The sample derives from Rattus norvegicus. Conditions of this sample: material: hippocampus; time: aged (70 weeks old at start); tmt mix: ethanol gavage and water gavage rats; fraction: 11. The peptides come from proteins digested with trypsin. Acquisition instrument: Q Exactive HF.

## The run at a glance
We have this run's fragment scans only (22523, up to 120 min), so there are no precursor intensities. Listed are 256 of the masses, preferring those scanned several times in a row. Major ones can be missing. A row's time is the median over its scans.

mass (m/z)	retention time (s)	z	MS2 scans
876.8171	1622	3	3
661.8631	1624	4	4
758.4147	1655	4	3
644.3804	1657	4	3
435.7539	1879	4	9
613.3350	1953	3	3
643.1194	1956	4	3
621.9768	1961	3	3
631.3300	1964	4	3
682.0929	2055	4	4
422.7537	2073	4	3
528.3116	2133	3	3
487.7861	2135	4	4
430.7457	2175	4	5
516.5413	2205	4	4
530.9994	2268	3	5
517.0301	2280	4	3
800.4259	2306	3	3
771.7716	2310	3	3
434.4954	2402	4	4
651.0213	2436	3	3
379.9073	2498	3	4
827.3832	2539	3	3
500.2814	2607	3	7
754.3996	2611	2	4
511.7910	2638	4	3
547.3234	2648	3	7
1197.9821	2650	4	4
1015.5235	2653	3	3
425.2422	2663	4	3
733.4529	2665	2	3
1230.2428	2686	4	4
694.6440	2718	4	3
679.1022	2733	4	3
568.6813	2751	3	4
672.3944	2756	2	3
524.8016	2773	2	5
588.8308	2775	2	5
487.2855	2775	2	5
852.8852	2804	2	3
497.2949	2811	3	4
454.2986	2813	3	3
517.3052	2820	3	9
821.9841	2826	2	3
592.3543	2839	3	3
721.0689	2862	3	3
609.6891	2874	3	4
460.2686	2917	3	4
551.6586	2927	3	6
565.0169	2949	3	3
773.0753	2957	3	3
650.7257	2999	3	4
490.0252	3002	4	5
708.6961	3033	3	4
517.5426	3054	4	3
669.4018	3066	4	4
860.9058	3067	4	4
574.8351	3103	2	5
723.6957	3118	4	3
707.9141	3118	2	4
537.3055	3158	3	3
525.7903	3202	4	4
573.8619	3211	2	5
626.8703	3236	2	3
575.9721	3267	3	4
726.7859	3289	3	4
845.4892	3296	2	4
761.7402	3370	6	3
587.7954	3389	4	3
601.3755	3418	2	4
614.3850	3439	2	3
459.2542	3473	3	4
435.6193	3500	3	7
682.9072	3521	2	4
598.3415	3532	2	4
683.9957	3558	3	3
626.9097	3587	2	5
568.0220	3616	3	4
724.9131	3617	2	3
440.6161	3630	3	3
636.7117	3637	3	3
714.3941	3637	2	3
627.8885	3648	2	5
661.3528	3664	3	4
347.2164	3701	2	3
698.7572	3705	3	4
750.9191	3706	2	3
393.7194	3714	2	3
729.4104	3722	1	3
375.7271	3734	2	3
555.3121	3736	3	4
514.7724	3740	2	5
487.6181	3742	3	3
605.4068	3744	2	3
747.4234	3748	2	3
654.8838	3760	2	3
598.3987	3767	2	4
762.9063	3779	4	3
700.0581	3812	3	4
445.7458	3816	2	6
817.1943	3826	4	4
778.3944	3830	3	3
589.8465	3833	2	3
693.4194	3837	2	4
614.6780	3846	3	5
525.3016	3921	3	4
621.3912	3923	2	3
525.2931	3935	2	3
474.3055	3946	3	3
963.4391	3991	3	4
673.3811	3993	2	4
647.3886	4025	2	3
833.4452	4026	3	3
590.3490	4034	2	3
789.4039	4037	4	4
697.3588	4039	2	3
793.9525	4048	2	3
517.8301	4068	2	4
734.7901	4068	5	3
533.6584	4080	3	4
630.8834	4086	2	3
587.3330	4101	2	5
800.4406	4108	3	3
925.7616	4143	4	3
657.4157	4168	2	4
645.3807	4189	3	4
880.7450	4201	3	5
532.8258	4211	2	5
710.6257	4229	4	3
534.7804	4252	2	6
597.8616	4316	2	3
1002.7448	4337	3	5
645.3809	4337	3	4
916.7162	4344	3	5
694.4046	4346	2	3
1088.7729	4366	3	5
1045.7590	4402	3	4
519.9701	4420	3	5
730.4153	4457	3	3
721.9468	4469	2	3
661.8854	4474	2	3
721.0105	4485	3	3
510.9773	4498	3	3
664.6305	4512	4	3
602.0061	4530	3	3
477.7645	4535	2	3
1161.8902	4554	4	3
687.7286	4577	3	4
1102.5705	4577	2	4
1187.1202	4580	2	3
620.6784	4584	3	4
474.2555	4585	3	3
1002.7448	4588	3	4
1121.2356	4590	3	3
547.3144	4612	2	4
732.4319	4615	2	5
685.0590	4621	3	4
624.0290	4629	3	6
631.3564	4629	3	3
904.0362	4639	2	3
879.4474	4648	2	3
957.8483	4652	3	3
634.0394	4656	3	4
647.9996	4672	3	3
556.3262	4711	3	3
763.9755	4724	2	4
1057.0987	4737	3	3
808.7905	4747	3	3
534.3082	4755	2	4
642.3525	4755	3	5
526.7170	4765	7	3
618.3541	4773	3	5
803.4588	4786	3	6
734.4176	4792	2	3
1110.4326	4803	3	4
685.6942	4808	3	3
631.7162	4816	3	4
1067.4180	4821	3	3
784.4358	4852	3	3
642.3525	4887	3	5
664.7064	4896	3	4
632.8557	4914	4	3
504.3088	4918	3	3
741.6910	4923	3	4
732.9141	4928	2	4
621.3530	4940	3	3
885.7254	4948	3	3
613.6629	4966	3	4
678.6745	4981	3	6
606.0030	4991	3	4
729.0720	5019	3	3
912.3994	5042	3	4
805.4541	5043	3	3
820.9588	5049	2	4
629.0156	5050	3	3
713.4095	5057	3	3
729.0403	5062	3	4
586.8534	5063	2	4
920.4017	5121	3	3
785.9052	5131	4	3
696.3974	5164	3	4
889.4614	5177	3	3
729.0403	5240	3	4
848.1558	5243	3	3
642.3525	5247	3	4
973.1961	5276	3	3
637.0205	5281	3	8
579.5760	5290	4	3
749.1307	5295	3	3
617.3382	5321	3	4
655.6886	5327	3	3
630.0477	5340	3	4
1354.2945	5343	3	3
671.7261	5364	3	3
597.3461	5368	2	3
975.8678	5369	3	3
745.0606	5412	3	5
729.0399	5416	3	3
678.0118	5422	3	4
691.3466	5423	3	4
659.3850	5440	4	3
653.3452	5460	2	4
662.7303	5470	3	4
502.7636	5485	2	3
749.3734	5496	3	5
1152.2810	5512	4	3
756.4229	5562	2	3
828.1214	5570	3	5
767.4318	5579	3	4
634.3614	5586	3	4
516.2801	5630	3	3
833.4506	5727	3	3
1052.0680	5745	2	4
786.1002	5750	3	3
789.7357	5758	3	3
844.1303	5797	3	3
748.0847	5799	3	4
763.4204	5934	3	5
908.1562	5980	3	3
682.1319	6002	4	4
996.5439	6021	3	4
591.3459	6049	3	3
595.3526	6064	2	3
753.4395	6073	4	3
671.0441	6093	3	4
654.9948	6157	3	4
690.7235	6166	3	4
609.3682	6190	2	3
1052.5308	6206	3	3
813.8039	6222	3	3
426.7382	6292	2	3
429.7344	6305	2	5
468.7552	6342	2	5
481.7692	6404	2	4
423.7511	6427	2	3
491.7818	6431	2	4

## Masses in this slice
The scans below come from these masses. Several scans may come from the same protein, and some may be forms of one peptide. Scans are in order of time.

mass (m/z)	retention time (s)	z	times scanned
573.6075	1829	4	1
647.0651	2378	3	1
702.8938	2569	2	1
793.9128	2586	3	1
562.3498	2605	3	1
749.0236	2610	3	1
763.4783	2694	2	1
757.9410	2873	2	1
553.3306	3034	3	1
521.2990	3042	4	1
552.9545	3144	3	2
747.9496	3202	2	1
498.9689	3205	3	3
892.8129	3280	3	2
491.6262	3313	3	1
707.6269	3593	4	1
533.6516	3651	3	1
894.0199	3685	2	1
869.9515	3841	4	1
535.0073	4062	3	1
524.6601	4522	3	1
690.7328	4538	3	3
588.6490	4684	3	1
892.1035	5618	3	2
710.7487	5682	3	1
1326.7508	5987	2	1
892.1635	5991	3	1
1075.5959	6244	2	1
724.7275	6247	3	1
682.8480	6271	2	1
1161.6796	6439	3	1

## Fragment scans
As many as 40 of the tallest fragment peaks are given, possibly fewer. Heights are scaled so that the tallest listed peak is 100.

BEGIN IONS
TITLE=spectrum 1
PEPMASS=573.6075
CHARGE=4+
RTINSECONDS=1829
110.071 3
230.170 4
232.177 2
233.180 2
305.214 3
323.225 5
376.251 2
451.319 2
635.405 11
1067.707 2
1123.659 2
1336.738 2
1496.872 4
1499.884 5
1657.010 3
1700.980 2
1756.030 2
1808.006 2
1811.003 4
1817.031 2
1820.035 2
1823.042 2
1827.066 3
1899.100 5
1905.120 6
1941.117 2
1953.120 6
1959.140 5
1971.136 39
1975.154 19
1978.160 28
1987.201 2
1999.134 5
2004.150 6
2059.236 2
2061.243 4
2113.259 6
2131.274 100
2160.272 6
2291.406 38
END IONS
Annotated peaks: 305.214 is cleaved tag | 376.251 is b1 | 451.319 is y1 | 635.405 is y3 | 1067.707 is y4 | 1123.659 is b5 | 1657.010 is b7 | 2291.406 is p
Candidates:
#1 [TMTpro]-AGK[TMTpro]EETK[TMTpro]PSK[TMTpro] (probable, 90%)

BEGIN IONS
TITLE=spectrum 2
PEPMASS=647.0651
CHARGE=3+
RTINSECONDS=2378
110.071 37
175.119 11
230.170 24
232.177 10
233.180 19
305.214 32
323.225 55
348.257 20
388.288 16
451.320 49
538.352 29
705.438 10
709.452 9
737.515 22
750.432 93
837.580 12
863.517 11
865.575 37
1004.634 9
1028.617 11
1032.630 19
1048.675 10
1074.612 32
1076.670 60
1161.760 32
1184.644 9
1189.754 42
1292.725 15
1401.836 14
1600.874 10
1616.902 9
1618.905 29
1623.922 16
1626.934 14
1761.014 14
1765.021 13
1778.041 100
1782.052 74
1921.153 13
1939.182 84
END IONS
Annotated peaks: 305.214 is cleaved tag | 451.320 is y1 | 538.352 is y2 | 737.515 is b1 | 750.432 is y4 | 837.580 is a2 | 863.517 is y5 | 865.575 is b2 | 1048.675 is a4 | 1074.612 is y7 | 1076.670 is b4 | 1161.760 is a5 | 1189.754 is b5 | 1401.836 is b7 | 1939.182 is p
Candidates:
#1 [TMTpro]-K[TMTpro]QPNLPDSK[TMTpro] (confident, 99%)

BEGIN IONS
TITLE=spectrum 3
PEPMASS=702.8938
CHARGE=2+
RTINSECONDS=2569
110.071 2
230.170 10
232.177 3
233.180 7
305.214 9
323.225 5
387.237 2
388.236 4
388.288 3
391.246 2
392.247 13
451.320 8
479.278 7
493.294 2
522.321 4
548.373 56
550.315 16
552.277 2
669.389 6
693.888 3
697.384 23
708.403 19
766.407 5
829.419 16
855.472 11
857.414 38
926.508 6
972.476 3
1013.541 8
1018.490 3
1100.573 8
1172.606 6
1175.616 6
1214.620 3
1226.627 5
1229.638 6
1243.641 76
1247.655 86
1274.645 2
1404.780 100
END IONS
Annotated peaks: 305.214 is cleaved tag | 392.247 is b1 | 451.320 is y1 | 479.278 is b2 | 522.321 is a3 | 548.373 is y2 | 550.315 is b3 | 669.389 is a4 | 693.888 is p-18^2 | 697.384 is b4 | 708.403 is y3 | 829.419 is a5 | 855.472 is y4 | 857.414 is b5 | 926.508 is y5 | 1013.541 is y6 | 1404.780 is p
Candidates:
#1 [TMTpro]-SSAFC[Carbamidomethyl]PK[TMTpro] (confident, 99%)

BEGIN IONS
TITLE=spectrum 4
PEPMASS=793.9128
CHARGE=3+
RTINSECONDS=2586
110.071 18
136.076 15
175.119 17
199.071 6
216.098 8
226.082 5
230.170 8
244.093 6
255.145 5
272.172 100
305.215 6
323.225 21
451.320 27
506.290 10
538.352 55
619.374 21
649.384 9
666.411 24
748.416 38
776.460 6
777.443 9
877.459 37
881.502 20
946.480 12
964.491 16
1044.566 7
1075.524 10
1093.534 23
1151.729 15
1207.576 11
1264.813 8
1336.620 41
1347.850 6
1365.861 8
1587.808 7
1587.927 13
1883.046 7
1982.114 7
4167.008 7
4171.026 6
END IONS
Annotated peaks: none made
Candidates: not identified

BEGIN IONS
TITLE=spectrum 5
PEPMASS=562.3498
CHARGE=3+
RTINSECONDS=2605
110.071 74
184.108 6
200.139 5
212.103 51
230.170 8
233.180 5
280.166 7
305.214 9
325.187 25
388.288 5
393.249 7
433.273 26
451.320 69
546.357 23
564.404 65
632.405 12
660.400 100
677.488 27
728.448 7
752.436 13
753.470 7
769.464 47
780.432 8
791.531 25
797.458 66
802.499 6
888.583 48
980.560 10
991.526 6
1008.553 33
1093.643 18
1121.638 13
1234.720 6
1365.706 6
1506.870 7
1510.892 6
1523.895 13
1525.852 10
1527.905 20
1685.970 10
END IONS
Annotated peaks: 110.071 is immonium H | 184.108 is internal PN-28 | 212.103 is internal PN | 305.214 is cleaved tag | 325.187 is internal PNI | 433.273 is b1 | 451.320 is y1 | 546.357 is b2 | 564.404 is y2 | 632.405 is a3 | 660.400 is b3 | 677.488 is y3 | 769.464 is a4 | 780.432 is b4-17 | 791.531 is y4 | 797.458 is b4 | 888.583 is y5 | 980.560 is a6 | 991.526 is b6-17 | 1008.553 is b6 | 1093.643 is a7 | 1121.638 is b7 | 1234.720 is b8
Candidates:
#1 [TMTpro]-QLNHPNIIK[TMTpro] (confident, 99%)

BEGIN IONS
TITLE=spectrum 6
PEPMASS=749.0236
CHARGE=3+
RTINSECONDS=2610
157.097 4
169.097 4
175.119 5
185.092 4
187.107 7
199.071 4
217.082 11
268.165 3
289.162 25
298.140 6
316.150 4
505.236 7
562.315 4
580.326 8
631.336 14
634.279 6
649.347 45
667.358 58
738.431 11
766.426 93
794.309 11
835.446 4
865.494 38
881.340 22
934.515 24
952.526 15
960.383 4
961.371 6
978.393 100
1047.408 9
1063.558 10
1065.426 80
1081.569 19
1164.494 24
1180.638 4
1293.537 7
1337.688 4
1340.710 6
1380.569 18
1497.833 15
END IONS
Annotated peaks: 157.097 is internal SP-28 | 169.097 is internal SV-18 | 175.119 is y1 | 185.092 is internal SP | 187.107 is internal SV | 199.071 is internal SE-18 | 217.082 is internal SE | 289.162 is y2 | 298.140 is internal VSE-18 | 316.150 is internal VSE | 505.236 is y4 | 562.315 is b3-18 | 580.326 is b3 | 634.279 is y5 | 649.347 is b4-18 | 667.358 is b4 | 738.431 is a5 | 766.426 is b5 | 794.309 is y6 | 865.494 is b6 | 881.340 is y7 | 934.515 is b7-18 | 952.526 is b7 | 960.383 is y8-18 | 961.371 is y8-17 | 978.393 is y8 | 1047.408 is y9-18 | 1063.558 is b8-18 | 1065.426 is y9 | 1081.569 is b8 | 1164.494 is y10 | 1180.638 is b9 | 1293.537 is y11 | 1380.569 is y12
Candidates:
#1 [TMTpro]-SSTSVVSEVSPSC[Carbamidomethyl]ETDNR (confident, 99%)

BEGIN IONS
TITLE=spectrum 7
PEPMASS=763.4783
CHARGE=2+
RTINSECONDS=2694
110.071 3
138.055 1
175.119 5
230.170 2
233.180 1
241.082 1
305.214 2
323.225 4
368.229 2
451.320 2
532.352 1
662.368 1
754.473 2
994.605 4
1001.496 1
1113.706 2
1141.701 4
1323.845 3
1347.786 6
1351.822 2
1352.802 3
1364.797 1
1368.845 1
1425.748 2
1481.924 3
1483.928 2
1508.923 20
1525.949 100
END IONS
Annotated peaks: 175.119 is y1 | 305.214 is cleaved tag | 368.229 is y3-17 | 532.352 is b2 | 754.473 is p-18^2 | 994.605 is y9 | 1113.706 is a8 | 1141.701 is b8 | 1525.949 is p
Candidates:
#1 [TMTpro]-ARPLGQTLPLR (probable, 90%)

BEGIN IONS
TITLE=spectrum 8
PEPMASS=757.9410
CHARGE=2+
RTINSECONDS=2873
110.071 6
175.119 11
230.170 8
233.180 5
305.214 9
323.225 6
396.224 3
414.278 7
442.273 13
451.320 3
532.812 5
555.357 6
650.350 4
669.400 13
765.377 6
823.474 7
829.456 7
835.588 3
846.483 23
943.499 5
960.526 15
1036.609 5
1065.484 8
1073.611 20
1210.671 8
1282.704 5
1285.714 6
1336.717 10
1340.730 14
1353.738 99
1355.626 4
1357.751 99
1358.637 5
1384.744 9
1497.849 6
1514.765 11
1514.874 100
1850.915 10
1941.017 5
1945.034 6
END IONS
Annotated peaks: 110.071 is immonium H | 175.119 is y1 | 305.214 is cleaved tag | 396.224 is internal PGLQ | 414.278 is a1 | 442.273 is b1 | 532.812 is b7^2 | 555.357 is b2 | 669.400 is b3 | 823.474 is b5 | 829.456 is y7-17 | 846.483 is y7 | 943.499 is y8-17 | 960.526 is y8 | 1073.611 is y9 | 1514.874 is p
Candidates:
#1 [TMTpro]-HLNPGLQLYR (confident, 99%)

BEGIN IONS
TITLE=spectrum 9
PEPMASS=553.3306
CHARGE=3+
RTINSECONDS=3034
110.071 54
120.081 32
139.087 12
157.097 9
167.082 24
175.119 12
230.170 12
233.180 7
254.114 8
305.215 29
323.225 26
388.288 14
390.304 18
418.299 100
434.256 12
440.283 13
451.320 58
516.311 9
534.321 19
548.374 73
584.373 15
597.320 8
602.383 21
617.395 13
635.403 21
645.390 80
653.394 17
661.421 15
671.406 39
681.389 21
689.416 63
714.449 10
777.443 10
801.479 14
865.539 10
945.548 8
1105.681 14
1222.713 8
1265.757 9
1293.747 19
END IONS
Annotated peaks: 139.087 is internal PS[Dehydrated]-28 | 167.082 is internal PS[Dehydrated] | 254.114 is internal SPS[Dehydrated] | 305.215 is cleaved tag | 390.304 is a1 | 418.299 is b1 | 451.320 is y1 | 548.374 is y2 | 584.373 is b3-18 | 602.383 is b3 | 617.395 is y3 | 661.421 is a4 | 671.406 is b4-18 | 689.416 is b4 | 714.449 is y4 | 801.479 is y5
Candidates:
#1 [TMTpro]-LPSSPASPS[Dehydrated]PK[TMTpro] (possible, 45%)
#2 [TMTpro]-LPSSPAS[Dehydrated]PSPK[TMTpro] (unlikely, 35%)
#3 [TMTpro]-LPSS[Dehydrated]PASPSPK[TMTpro] (unlikely, 5%)
#4 anything else (unlikely, 15%)

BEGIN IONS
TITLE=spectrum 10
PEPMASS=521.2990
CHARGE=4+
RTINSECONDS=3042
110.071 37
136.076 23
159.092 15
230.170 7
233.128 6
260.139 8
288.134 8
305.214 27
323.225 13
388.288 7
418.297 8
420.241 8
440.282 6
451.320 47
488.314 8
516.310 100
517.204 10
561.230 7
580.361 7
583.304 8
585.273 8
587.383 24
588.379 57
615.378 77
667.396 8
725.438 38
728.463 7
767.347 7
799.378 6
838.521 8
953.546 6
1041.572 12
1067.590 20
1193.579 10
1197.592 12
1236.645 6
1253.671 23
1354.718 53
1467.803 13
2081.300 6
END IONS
Annotated peaks: 110.071 is immonium H | 159.092 is immonium W | 260.139 is internal TW-28 | 288.134 is internal TW | 305.214 is cleaved tag | 451.320 is y1 | 488.314 is a2 | 516.310 is b2 | 517.204 is internal TWND | 587.383 is a3 | 588.379 is y2 | 615.378 is b3 | 725.438 is y3 | 728.463 is b4 | 838.521 is y4 | 953.546 is y5 | 1067.590 is y6 | 1236.645 is y7-17 | 1253.671 is y7 | 1354.718 is y8 | 1467.803 is y9
Candidates:
#1 [TMTpro]-PNVITWNDIHHK[TMTpro] (confident, 99%)

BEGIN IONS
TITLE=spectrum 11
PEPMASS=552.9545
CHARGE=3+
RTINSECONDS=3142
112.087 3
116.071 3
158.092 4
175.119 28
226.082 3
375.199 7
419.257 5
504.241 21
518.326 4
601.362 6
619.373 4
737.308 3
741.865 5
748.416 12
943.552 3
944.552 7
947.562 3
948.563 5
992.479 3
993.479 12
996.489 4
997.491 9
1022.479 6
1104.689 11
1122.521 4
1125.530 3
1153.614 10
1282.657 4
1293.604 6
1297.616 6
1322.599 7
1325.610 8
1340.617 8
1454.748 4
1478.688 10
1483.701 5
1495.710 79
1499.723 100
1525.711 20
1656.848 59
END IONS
Annotated peaks: 112.087 is immonium R-17 | 158.092 is y1-17 | 175.119 is y1 | 375.199 is y3 | 504.241 is y4 | 737.308 is y6-17 | 1153.614 is b8 | 1282.657 is b9 | 1656.848 is p
Candidates:
#1 [TMTpro]-GATQQILDEAER with a sodium ion in place of a proton (+21.982 Da); the site is not settled (possible, 40%)
#2 anything else (possible, 60%)

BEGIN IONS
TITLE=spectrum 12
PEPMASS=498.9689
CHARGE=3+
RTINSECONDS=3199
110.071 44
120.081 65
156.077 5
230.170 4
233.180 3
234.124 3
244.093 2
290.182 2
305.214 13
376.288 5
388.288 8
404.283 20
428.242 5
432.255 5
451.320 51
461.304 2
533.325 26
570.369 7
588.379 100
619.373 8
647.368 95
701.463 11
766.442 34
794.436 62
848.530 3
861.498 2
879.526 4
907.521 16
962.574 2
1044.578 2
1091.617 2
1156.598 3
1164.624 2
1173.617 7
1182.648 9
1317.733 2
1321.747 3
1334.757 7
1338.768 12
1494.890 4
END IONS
Annotated peaks: 110.071 is immonium H | 120.081 is immonium F | 244.093 is internal EN | 305.214 is cleaved tag | 376.288 is a1 | 404.283 is b1 | 451.320 is y1 | 533.325 is b2 | 570.369 is y2-18 | 588.379 is y2 | 619.373 is a3 | 647.368 is b3 | 701.463 is y3 | 766.442 is a4 | 794.436 is b4 | 848.530 is y4 | 879.526 is a5 | 907.521 is b5 | 962.574 is y5 | 1044.578 is b6 | 1091.617 is y6 | 1494.890 is p
Candidates:
#1 [TMTpro]-VENFIHK[TMTpro] (confident, 99%)

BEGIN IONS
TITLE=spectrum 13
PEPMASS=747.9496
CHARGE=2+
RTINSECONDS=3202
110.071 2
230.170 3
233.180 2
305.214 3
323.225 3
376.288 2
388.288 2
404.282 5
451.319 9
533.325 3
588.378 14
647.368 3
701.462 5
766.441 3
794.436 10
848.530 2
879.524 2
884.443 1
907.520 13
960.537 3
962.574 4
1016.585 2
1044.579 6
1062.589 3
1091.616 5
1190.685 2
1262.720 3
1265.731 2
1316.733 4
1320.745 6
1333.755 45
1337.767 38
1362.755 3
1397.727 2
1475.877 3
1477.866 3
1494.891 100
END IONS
The same neutral mass as scan 12, at another charge and at about the same time. The peaks in common include that scan's b5, b6, y1, y2, y3, y4, y5 and y6.
Annotated peaks: 110.071 is immonium H | 305.214 is cleaved tag | 376.288 is a1 | 404.282 is b1 | 451.319 is y1 | 533.325 is b2 | 588.378 is y2 | 647.368 is b3 | 701.462 is y3 | 766.441 is a4 | 794.436 is b4 | 848.530 is y4 | 879.524 is a5 | 907.520 is b5 | 962.574 is y5 | 1016.585 is a6 | 1044.579 is b6 | 1091.616 is y6 | 1494.891 is p
Candidates:
#1 [TMTpro]-VENFIHK[TMTpro] (confident, 99%)

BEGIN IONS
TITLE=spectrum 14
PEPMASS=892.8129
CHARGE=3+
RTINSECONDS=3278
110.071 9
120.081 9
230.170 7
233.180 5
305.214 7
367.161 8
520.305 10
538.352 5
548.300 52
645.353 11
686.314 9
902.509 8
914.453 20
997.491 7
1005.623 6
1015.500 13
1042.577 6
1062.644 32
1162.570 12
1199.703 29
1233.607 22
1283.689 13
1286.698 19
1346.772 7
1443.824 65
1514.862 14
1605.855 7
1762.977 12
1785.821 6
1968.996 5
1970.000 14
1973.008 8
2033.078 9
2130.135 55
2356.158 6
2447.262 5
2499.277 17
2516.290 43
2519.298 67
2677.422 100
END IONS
Annotated peaks: none made
Candidates: unknown

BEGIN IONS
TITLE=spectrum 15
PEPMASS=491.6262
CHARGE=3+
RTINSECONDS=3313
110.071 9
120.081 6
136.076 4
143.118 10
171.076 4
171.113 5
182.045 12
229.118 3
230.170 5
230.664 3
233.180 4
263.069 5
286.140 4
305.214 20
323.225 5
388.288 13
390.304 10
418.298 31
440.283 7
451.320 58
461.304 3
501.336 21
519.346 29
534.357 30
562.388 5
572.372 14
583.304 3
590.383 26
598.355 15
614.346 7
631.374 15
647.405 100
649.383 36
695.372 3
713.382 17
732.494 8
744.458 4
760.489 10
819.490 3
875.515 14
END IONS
Annotated peaks: 143.118 is internal GL-28 | 171.113 is internal GL | 229.118 is internal LD | 263.069 is internal DM[Oxidation] | 286.140 is internal GLD | 305.214 is cleaved tag | 390.304 is a1 | 418.298 is b1 | 451.320 is y1 | 501.336 is b2-18 | 519.346 is b2 | 534.357 is y2-64 | 562.388 is a3 | 572.372 is b3-18 | 590.383 is b3 | 598.355 is y2 | 647.405 is b4 | 649.383 is y3-64 | 695.372 is y3-18 | 713.382 is y3 | 732.494 is a5 | 760.489 is b5 | 819.490 is y5-64 | 875.515 is b6
Candidates:
#1 [TMTpro]-ITAGLDM[Oxidation]K[TMTpro] (confident, 99%)

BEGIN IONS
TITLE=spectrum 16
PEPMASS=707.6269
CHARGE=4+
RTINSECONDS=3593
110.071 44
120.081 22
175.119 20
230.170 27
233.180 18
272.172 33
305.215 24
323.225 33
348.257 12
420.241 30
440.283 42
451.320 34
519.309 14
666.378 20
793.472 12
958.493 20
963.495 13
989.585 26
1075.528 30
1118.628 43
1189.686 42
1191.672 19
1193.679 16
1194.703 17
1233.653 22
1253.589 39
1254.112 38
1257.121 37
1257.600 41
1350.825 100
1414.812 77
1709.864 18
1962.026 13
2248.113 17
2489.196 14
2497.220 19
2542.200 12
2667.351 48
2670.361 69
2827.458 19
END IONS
Annotated peaks: none made
Candidates: not identified

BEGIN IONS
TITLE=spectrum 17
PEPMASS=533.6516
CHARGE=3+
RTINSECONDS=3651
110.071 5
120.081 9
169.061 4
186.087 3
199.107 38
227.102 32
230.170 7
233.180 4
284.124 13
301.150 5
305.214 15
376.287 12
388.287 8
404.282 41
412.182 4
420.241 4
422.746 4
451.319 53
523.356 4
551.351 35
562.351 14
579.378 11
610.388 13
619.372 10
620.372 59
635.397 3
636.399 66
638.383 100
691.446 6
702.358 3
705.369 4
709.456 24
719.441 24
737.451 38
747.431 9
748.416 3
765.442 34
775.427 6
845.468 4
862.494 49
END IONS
Annotated peaks: 120.081 is immonium F | 186.087 is internal GQ | 199.107 is internal PE-28 | 227.102 is internal PE | 284.124 is internal PEG | 305.214 is cleaved tag | 376.287 is a1 | 404.282 is b1 | 412.182 is internal PEGQ | 422.746 is y5-18^2 | 451.319 is y1 | 523.356 is a2 | 551.351 is b2 | 562.351 is y2-17 | 579.378 is y2 | 610.388 is a3 | 619.372 is y3-17 | 620.372 is b3-18 | 636.399 is y3 | 638.383 is b3 | 709.456 is a4 | 719.441 is b4-18 | 737.451 is b4 | 747.431 is y4-18 | 748.416 is y4-17 | 765.442 is y4 | 845.468 is y5-17 | 862.494 is y5
Candidates:
#1 [TMTpro]-VFSVPEGQK[TMTpro] (confident, 99%)

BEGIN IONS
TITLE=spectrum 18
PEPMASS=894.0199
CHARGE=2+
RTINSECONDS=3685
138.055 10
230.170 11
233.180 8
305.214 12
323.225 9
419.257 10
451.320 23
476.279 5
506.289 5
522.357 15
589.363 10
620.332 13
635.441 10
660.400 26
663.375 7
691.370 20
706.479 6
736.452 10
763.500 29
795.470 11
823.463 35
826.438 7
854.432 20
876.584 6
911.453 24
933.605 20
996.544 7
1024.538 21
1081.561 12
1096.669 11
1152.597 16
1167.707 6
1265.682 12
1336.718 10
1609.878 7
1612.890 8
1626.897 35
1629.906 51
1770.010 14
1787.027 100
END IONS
Annotated peaks: 305.214 is cleaved tag | 419.257 is b1 | 451.320 is y1 | 506.289 is b2 | 522.357 is y2 | 620.332 is b3 | 635.441 is y3 | 663.375 is a4 | 691.370 is b4 | 706.479 is y4 | 763.500 is y5 | 826.438 is a5 | 854.432 is b5 | 876.584 is y6 | 911.453 is b6 | 933.605 is y7 | 996.544 is a7 | 1024.538 is b7 | 1081.561 is b8 | 1096.669 is y8 | 1152.597 is b9 | 1167.707 is y9 | 1265.682 is b10 | 1336.718 is b11 | 1787.027 is p
Candidates:
#1 [TMTpro]-NSNAYGIGALAK[TMTpro] (confident, 99%)

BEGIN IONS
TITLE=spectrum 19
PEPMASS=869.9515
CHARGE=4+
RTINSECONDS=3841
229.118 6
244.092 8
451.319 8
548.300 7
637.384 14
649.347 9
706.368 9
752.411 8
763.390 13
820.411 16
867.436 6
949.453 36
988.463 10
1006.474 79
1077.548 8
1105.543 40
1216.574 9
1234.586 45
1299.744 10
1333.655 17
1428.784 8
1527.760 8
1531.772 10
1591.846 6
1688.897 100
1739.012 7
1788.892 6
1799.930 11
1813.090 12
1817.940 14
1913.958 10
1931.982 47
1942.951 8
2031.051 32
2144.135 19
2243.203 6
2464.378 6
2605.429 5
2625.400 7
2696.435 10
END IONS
Annotated peaks: 229.118 is internal VE | 244.092 is internal NE | 451.319 is y1 | 548.300 is b2 | 637.384 is y3 | 649.347 is b3 | 706.368 is b4 | 752.411 is y4 | 763.390 is b5 | 820.411 is b6 | 867.436 is y5 | 949.453 is b7 | 988.463 is b8-18 | 1006.474 is b8 | 1077.548 is a9 | 1105.543 is b9 | 1216.574 is b10-18 | 1234.586 is b10 | 1299.744 is y6 | 1333.655 is b11 | 1428.784 is y7 | 1591.846 is y8 | 1688.897 is y9 | 1788.892 is b15 | 1799.930 is y10-18 | 1817.940 is y10 | 1913.958 is y11-18 | 1931.982 is y11 | 2031.051 is y12 | 2144.135 is y13 | 2243.203 is y14
Candidates:
#1 [TMTpro]-NETGGGEGVEVLVNEPYEK[TMTpro]DDGEK[TMTpro] (confident, 99%)

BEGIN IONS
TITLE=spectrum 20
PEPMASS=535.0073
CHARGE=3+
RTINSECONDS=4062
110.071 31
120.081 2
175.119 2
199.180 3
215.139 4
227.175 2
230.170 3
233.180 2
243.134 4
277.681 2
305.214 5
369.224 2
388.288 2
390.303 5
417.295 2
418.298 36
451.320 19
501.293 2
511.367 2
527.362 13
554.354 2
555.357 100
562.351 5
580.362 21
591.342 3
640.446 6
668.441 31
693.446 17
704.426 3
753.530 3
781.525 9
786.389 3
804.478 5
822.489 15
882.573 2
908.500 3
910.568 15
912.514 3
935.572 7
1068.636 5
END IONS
Annotated peaks: 110.071 is immonium H | 199.180 is internal LL-28 | 215.139 is internal LE-28 | 227.175 is internal LL | 243.134 is internal LE | 305.214 is cleaved tag | 390.303 is a1 | 418.298 is b1 | 451.320 is y1 | 527.362 is a2 | 555.357 is b2 | 562.351 is y2-18 | 580.362 is y2 | 640.446 is a3 | 668.441 is b3 | 693.446 is y3 | 753.530 is a4 | 781.525 is b4 | 804.478 is y4-18 | 822.489 is y4 | 882.573 is a5 | 910.568 is b5 | 935.572 is y5
Candidates:
#1 [TMTpro]-IHLLELEK[TMTpro] (possible, 50%)
#2 [TMTpro]-LHIIELEK[TMTpro] (possible, 50%)

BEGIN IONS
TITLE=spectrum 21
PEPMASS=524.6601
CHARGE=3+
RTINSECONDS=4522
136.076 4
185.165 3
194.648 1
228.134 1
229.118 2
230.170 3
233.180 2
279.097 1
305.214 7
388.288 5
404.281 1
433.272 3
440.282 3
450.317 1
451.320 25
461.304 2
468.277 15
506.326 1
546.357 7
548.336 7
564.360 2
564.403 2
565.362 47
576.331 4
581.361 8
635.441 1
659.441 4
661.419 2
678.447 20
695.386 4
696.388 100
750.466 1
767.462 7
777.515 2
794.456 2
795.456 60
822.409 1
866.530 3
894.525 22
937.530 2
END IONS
Annotated peaks: 136.076 is immonium Y | 228.134 is internal IN | 229.118 is internal ID | 305.214 is cleaved tag | 440.282 is a1 | 451.320 is y1 | 468.277 is b1 | 548.336 is y2-17 | 565.362 is y2 | 581.361 is b2 | 661.419 is y3-17 | 678.447 is y3 | 696.388 is b3 | 767.462 is a4 | 777.515 is y4 | 795.456 is b4 | 866.530 is a5 | 894.525 is b5
Candidates:
#1 [TMTpro]-YIDVVINK[TMTpro] (confident, 99%)

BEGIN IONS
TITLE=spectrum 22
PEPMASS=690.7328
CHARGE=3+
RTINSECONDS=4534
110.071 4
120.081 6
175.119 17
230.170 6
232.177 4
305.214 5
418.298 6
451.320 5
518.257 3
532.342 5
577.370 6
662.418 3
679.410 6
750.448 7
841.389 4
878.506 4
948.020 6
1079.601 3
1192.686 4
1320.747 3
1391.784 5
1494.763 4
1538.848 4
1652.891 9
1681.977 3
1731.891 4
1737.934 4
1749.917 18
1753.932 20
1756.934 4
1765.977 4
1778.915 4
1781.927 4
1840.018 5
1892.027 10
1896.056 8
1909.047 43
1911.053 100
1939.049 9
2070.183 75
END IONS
Annotated peaks: 120.081 is immonium F | 175.119 is y1 | 305.214 is cleaved tag | 418.298 is b1 | 518.257 is y4 | 532.342 is b2 | 679.410 is b3 | 750.448 is b4 | 878.506 is b5 | 1079.601 is y6 | 1192.686 is y7 | 1320.747 is y8 | 1391.784 is y9 | 1538.848 is y10 | 1652.891 is y11 | 1681.977 is b9 | 1896.056 is b11 | 2070.183 is p
Candidates:
#1 [TMTpro]-LNFAQLK[TMTpro]EEVDR (confident, 99%)

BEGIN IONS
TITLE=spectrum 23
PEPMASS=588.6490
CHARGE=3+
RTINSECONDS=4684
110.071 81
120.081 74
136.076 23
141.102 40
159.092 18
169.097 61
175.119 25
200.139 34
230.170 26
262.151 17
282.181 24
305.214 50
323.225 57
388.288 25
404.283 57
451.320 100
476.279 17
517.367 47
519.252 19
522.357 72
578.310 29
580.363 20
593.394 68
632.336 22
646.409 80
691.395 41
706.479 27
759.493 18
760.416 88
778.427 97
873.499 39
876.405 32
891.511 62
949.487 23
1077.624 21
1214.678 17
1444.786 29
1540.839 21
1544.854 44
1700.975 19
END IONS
Annotated peaks: 175.119 is y1 | 262.151 is y2 | 305.214 is cleaved tag | 404.283 is b1 | 517.367 is b2 | 519.252 is y4 | 632.336 is y5 | 646.409 is b3 | 759.493 is b4 | 876.405 is y7
Candidates:
#1 [TMTpro]-VLELEDELQESR (confident, 99%)

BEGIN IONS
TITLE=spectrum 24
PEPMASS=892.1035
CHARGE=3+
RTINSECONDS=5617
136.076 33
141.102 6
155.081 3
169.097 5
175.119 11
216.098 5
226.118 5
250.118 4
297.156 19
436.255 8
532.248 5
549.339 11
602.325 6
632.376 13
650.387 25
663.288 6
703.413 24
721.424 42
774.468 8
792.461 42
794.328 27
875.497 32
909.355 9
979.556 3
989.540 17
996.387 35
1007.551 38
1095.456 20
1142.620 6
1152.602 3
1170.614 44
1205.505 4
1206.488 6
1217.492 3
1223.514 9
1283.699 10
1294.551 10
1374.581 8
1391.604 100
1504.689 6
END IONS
Annotated peaks: 136.076 is immonium Y | 141.102 is internal PA-28 | 169.097 is internal PA | 175.119 is y1 | 216.098 is internal TN | 297.156 is internal PAQ | 436.255 is b1 | 532.248 is y4 | 549.339 is b2 | 632.376 is b3-18 | 650.387 is b3 | 663.288 is y5 | 703.413 is b4-18 | 721.424 is b4 | 792.461 is b5 | 794.328 is y6 | 875.497 is b6-18 | 909.355 is y7 | 979.556 is a7 | 989.540 is b7-18 | 996.387 is y8 | 1007.551 is b7 | 1095.456 is y9 | 1142.620 is a8 | 1152.602 is b8-18 | 1170.614 is b8 | 1205.505 is y10-18 | 1206.488 is y10-17 | 1223.514 is y10 | 1283.699 is b9 | 1294.551 is y11 | 1374.581 is y12-17 | 1391.604 is y12 | 1504.689 is y13
Candidates:
#1 [TMTpro]-MLTAATNYLPAQVSDMMNQDR (confident, 99%)

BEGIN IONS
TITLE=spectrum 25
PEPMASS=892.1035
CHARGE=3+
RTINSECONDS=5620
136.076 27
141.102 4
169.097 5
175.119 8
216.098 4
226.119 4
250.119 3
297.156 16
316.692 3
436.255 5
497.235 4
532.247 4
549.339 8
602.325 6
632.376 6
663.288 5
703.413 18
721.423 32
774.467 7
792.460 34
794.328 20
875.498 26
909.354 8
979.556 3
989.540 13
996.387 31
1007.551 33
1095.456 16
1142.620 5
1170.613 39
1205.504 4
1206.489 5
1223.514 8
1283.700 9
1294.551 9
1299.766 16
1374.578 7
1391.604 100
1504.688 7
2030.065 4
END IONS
The same precursor as scan 24 and at about the same time. Recurring here: scan 24's y6, y7, y8, y9, y10, y11, y12 and y13.
Annotated peaks: 136.076 is immonium Y | 141.102 is internal PA-28 | 169.097 is internal PA | 175.119 is y1 | 216.098 is internal TN | 297.156 is internal PAQ | 436.255 is b1 | 532.247 is y4 | 549.339 is b2 | 632.376 is b3-18 | 663.288 is y5 | 703.413 is b4-18 | 721.423 is b4 | 792.460 is b5 | 794.328 is y6 | 875.498 is b6-18 | 909.354 is y7 | 979.556 is a7 | 989.540 is b7-18 | 996.387 is y8 | 1007.551 is b7 | 1095.456 is y9 | 1142.620 is a8 | 1170.613 is b8 | 1205.504 is y10-18 | 1206.489 is y10-17 | 1223.514 is y10 | 1283.700 is b9 | 1294.551 is y11 | 1374.578 is y12-17 | 1391.604 is y12 | 1504.688 is y13
Candidates:
#1 [TMTpro]-MLTAATNYLPAQVSDMMNQDR (confident, 99%)

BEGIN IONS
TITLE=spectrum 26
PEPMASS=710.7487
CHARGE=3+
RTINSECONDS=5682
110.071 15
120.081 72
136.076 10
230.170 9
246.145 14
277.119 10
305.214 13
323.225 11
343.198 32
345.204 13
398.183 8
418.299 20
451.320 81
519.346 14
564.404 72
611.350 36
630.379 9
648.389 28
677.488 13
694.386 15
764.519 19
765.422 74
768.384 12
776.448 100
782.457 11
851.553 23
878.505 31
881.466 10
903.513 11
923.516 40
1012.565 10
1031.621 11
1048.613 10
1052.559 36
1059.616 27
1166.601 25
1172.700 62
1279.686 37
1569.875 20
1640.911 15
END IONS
Annotated peaks: 120.081 is immonium F | 277.119 is internal FE | 305.214 is cleaved tag | 418.299 is b1 | 451.320 is y1 | 519.346 is b2 | 564.404 is y2 | 630.379 is b3-18 | 648.389 is b3 | 677.488 is y3 | 764.519 is y4 | 776.448 is b4 | 851.553 is y5 | 923.516 is b5 | 1052.559 is b6 | 1166.601 is b7 | 1279.686 is b8
Candidates:
#1 [TMTpro]-ITEQFENLSSILK[TMTpro] (confident, 99%)

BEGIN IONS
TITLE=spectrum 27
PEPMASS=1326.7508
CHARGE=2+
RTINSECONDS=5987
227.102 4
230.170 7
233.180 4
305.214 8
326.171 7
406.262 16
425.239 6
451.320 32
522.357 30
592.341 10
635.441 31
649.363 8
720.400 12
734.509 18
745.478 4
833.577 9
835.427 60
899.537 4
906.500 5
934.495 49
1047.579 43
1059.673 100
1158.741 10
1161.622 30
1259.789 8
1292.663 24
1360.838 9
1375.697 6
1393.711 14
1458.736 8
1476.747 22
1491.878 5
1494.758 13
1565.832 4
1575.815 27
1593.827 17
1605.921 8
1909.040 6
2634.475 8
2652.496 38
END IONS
Annotated peaks: 227.102 is internal PE | 305.214 is cleaved tag | 326.171 is internal VPE | 406.262 is b1 | 425.239 is internal VPEV | 451.320 is y1 | 522.357 is y2 | 592.341 is b2 | 635.441 is y3 | 649.363 is b3 | 720.400 is b4 | 734.509 is y4 | 833.577 is y5 | 835.427 is b5 | 906.500 is a6 | 934.495 is b6 | 1047.579 is b7 | 1059.673 is y7 | 1158.741 is y8 | 1161.622 is b8 | 1259.789 is y9 | 1292.663 is b9 | 1360.838 is y10 | 1375.697 is b10-18 | 1393.711 is b10 | 1476.747 is b11-18 | 1491.878 is y11 | 1494.758 is b11 | 1565.832 is a12 | 1575.815 is b12-18 | 1593.827 is b12 | 1605.921 is y12 | 2652.496 is p
Candidates:
#1 [TMTpro]-TWGADVINMTTVPEVVLAK[TMTpro] (confident, 99%)

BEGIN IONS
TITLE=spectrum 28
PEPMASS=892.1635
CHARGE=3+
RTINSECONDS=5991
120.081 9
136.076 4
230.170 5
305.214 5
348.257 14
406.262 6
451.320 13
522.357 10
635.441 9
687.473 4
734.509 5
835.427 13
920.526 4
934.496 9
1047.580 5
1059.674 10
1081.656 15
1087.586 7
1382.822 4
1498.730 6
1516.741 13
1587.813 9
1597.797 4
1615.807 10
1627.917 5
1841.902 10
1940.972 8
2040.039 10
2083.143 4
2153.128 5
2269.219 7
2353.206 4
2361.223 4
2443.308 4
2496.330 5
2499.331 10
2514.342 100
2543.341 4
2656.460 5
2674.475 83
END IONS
Annotated peaks: none made
Candidates: unknown

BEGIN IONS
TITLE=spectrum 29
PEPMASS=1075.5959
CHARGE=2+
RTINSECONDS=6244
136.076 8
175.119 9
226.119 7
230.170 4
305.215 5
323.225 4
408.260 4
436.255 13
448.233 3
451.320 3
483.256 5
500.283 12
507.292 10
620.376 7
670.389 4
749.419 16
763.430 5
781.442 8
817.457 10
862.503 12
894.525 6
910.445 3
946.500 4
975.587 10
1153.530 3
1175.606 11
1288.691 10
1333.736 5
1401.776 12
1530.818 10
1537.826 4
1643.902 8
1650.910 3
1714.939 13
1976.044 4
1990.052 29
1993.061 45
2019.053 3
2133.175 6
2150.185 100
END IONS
Annotated peaks: 175.119 is y1 | 305.215 is cleaved tag | 408.260 is a1 | 436.255 is b1 | 483.256 is y4-17 | 500.283 is y4 | 507.292 is b2 | 620.376 is b3 | 670.389 is y6 | 749.419 is b4 | 817.457 is y7 | 862.503 is b5 | 946.500 is y8 | 975.587 is b6 | 1175.606 is y10 | 1288.691 is y11 | 1333.736 is b9 | 1401.776 is y12 | 1530.818 is y13 | 1537.826 is b11 | 1643.902 is y14 | 1650.910 is b12 | 1714.939 is y15 | 2150.185 is p
Candidates:
#1 [TMTpro]-MALELLTQEFGIPVER (confident, 99%)

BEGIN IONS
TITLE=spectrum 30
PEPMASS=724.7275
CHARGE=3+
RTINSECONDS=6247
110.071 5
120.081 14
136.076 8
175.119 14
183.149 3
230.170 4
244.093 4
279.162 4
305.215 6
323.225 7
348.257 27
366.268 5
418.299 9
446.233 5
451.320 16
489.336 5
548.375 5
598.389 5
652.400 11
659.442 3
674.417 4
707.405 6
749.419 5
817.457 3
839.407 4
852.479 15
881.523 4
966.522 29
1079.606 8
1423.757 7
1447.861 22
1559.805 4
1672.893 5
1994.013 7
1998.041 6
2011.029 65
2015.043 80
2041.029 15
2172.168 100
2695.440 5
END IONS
Annotated peaks: 120.081 is immonium F | 175.119 is y1 | 305.215 is cleaved tag | 749.419 is b4 | 817.457 is y7 | 1423.757 is y12 | 1559.805 is b11 | 1672.893 is b12 | 1998.041 is b15 | 2172.168 is p
Candidates:
#1 [TMTpro]-MALELLTQEFGIPVER + a sodium ion in place of a proton (+21.982 Da) (site open) (unlikely, 30%)
#2 [TMTpro]-LAVAEWMDVC[Carbamidomethyl]EIK[TMTpro] (unlikely, 20%)
#3 anything else (possible, 50%)

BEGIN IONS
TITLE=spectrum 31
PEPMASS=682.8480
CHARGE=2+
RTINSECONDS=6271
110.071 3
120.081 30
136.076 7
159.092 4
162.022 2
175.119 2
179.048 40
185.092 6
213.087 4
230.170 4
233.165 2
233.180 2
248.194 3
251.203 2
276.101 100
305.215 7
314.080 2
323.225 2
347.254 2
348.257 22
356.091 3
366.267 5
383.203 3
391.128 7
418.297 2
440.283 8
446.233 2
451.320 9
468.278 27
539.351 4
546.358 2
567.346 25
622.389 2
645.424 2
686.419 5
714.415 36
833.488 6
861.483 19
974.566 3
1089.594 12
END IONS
Annotated peaks: 120.081 is immonium F | 136.076 is immonium Y | 179.048 is y1 | 185.092 is internal DP-28 | 213.087 is internal DP | 276.101 is y2 | 305.215 is cleaved tag | 391.128 is y3 | 440.283 is a1 | 468.278 is b1 | 539.351 is a2 | 567.346 is b2 | 686.419 is a3 | 714.415 is b3 | 833.488 is a4 | 861.483 is b4 | 974.566 is b5 | 1089.594 is b6
Candidates:
#1 [TMTpro]-YVFFLDPC[Carbamidomethyl] (confident, 99%)

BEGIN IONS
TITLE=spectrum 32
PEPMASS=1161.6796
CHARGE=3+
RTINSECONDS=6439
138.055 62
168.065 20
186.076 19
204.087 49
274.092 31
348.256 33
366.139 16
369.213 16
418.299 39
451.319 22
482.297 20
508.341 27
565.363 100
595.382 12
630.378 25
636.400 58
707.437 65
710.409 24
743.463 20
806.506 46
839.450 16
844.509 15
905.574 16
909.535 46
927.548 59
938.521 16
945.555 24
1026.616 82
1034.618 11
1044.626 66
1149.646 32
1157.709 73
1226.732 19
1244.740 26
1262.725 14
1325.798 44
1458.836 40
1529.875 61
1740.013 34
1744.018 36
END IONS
Annotated peaks: 369.213 is internal LPGT | 418.299 is b1 | 451.319 is y1 | 482.297 is internal PGTLL | 508.341 is y2 | 565.363 is y3 | 595.382 is internal PGTLLL | 630.378 is b3 | 636.400 is y4 | 707.437 is y5 | 743.463 is b4 | 806.506 is y6 | 844.509 is b5 | 905.574 is y7 | 927.548 is b6-18 | 945.555 is b6 | 1026.616 is b7-18 | 1034.618 is y8 | 1044.626 is b7 | 1149.646 is y9 | 1157.709 is b8 | 1226.732 is b9-18 | 1244.740 is b9 | 1262.725 is y10 | 1325.798 is b10-18 | 1458.836 is b11 | 1529.875 is b12 | 1740.013 is b14 | 1744.018 is y15
Candidates:
#1 [TMTpro]-LPDLTTVISVDAPLPGTLLLDEVVAAGGK[TMTpro] (confident, 99%)

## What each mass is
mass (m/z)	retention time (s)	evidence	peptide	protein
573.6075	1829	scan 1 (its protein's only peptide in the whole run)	[TMTpro]-AGK[TMTpro]EETK[TMTpro]PSK[TMTpro]	Dennd1b (rests on one peptide)
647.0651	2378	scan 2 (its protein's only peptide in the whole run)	[TMTpro]-K[TMTpro]QPNLPDSK[TMTpro]	Afg2a (rests on one peptide)
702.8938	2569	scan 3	[TMTpro]-SSAFC[Carbamidomethyl]PK[TMTpro]	Slc44a1
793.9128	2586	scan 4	no label	-
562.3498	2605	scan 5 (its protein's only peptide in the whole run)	[TMTpro]-QLNHPNIIK[TMTpro]	Nek6 (rests on one peptide)
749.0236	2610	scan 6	[TMTpro]-SSTSVVSEVSPSC[Carbamidomethyl]ETDNR	Golga3
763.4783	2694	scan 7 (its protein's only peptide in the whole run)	[TMTpro]-ARPLGQTLPLR	Eml1 (rests on one peptide)
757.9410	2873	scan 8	[TMTpro]-HLNPGLQLYR	Acap2
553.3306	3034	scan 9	[TMTpro]-LPSSPASPS[Dehydrated]PK[TMTpro] (site uncertain)	Epb41l1
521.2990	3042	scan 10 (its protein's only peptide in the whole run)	[TMTpro]-PNVITWNDIHHK[TMTpro]	Dtx3 (rests on one peptide)
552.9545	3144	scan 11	[TMTpro]-GATQQILDEAER, carrying a sodium ion in place of a proton (+21.982 Da) at an undetermined site (only a guess)	Cct2, if the peptide is right
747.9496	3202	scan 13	[TMTpro]-VENFIHK[TMTpro]	Pitpna
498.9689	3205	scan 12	[TMTpro]-VENFIHK[TMTpro]	Pitpna
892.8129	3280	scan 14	no label	-
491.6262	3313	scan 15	[TMTpro]-ITAGLDM[Oxidation]K[TMTpro]	Cct2
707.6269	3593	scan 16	no label	-
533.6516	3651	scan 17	[TMTpro]-VFSVPEGQK[TMTpro]	Wipi1
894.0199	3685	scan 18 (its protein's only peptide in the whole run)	[TMTpro]-NSNAYGIGALAK[TMTpro]	Fam131b (rests on one peptide)
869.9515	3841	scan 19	[TMTpro]-NETGGGEGVEVLVNEPYEK[TMTpro]DDGEK[TMTpro]	Pitpna
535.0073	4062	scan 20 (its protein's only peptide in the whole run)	[TMTpro]-IHLLELEK[TMTpro] (I or L uncertain)	Patj (rests on one peptide)
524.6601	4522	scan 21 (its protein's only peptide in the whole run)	[TMTpro]-YIDVVINK[TMTpro]	Khdrbs3 (rests on one peptide)
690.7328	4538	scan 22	[TMTpro]-LNFAQLK[TMTpro]EEVDR	Acsf2
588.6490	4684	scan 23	[TMTpro]-VLELEDELQESR	Golga3
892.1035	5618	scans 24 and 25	[TMTpro]-MLTAATNYLPAQVSDMMNQDR	Wipi1
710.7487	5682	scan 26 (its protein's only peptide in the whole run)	[TMTpro]-ITEQFENLSSILK[TMTpro]	Snx13 (rests on one peptide)
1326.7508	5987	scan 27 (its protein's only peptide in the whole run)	[TMTpro]-TWGADVINMTTVPEVVLAK[TMTpro]	Mtap (rests on one peptide)
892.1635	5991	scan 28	no label	-
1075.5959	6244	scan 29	[TMTpro]-MALELLTQEFGIPVER	Aars1
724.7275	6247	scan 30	[TMTpro]-MALELLTQEFGIPVER + a sodium ion in place of a proton (+21.982 Da) (site open) (only a guess)	Aars1, if the peptide is right
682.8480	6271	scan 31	[TMTpro]-YVFFLDPC[Carbamidomethyl]	Slc44a1
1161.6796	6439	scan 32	[TMTpro]-LPDLTTVISVDAPLPGTLLLDEVVAAGGK[TMTpro]	Acsf2

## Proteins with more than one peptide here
- Scans 3 and 31: 2 peptides of Choline transporter-like protein 1 (Slc44a1, Q8VII6). These scans cover residues 90-97 and 154-160 of its 656 residues.
- Scans 6 and 23: 2 peptides of Golgin A3 (Golga3, D3ZLD5). These scans cover residues 276-293 and 1079-1090 of its 1487 residues.
- Scans 12, 13 and 19: 2 peptides of Phosphatidylinositol transfer protein alpha isoform (Pitpna, P16446). These scans cover residues 32-55 and 210-216 of its 271 residues.
- Scans 17, 24 and 25: 2 peptides of WD repeat domain, phosphoinositide interacting 1 (Wipi1, A0A8L2Q1U4). These scans cover residues 213-221 and 282-302 of its 494 residues.
- Scans 22 and 32: 2 peptides of Medium-chain acyl-CoA ligase ACSF2, mitochondrial (Acsf2, Q499N5). These scans cover residues 100-111 and 210-238 of its 615 residues.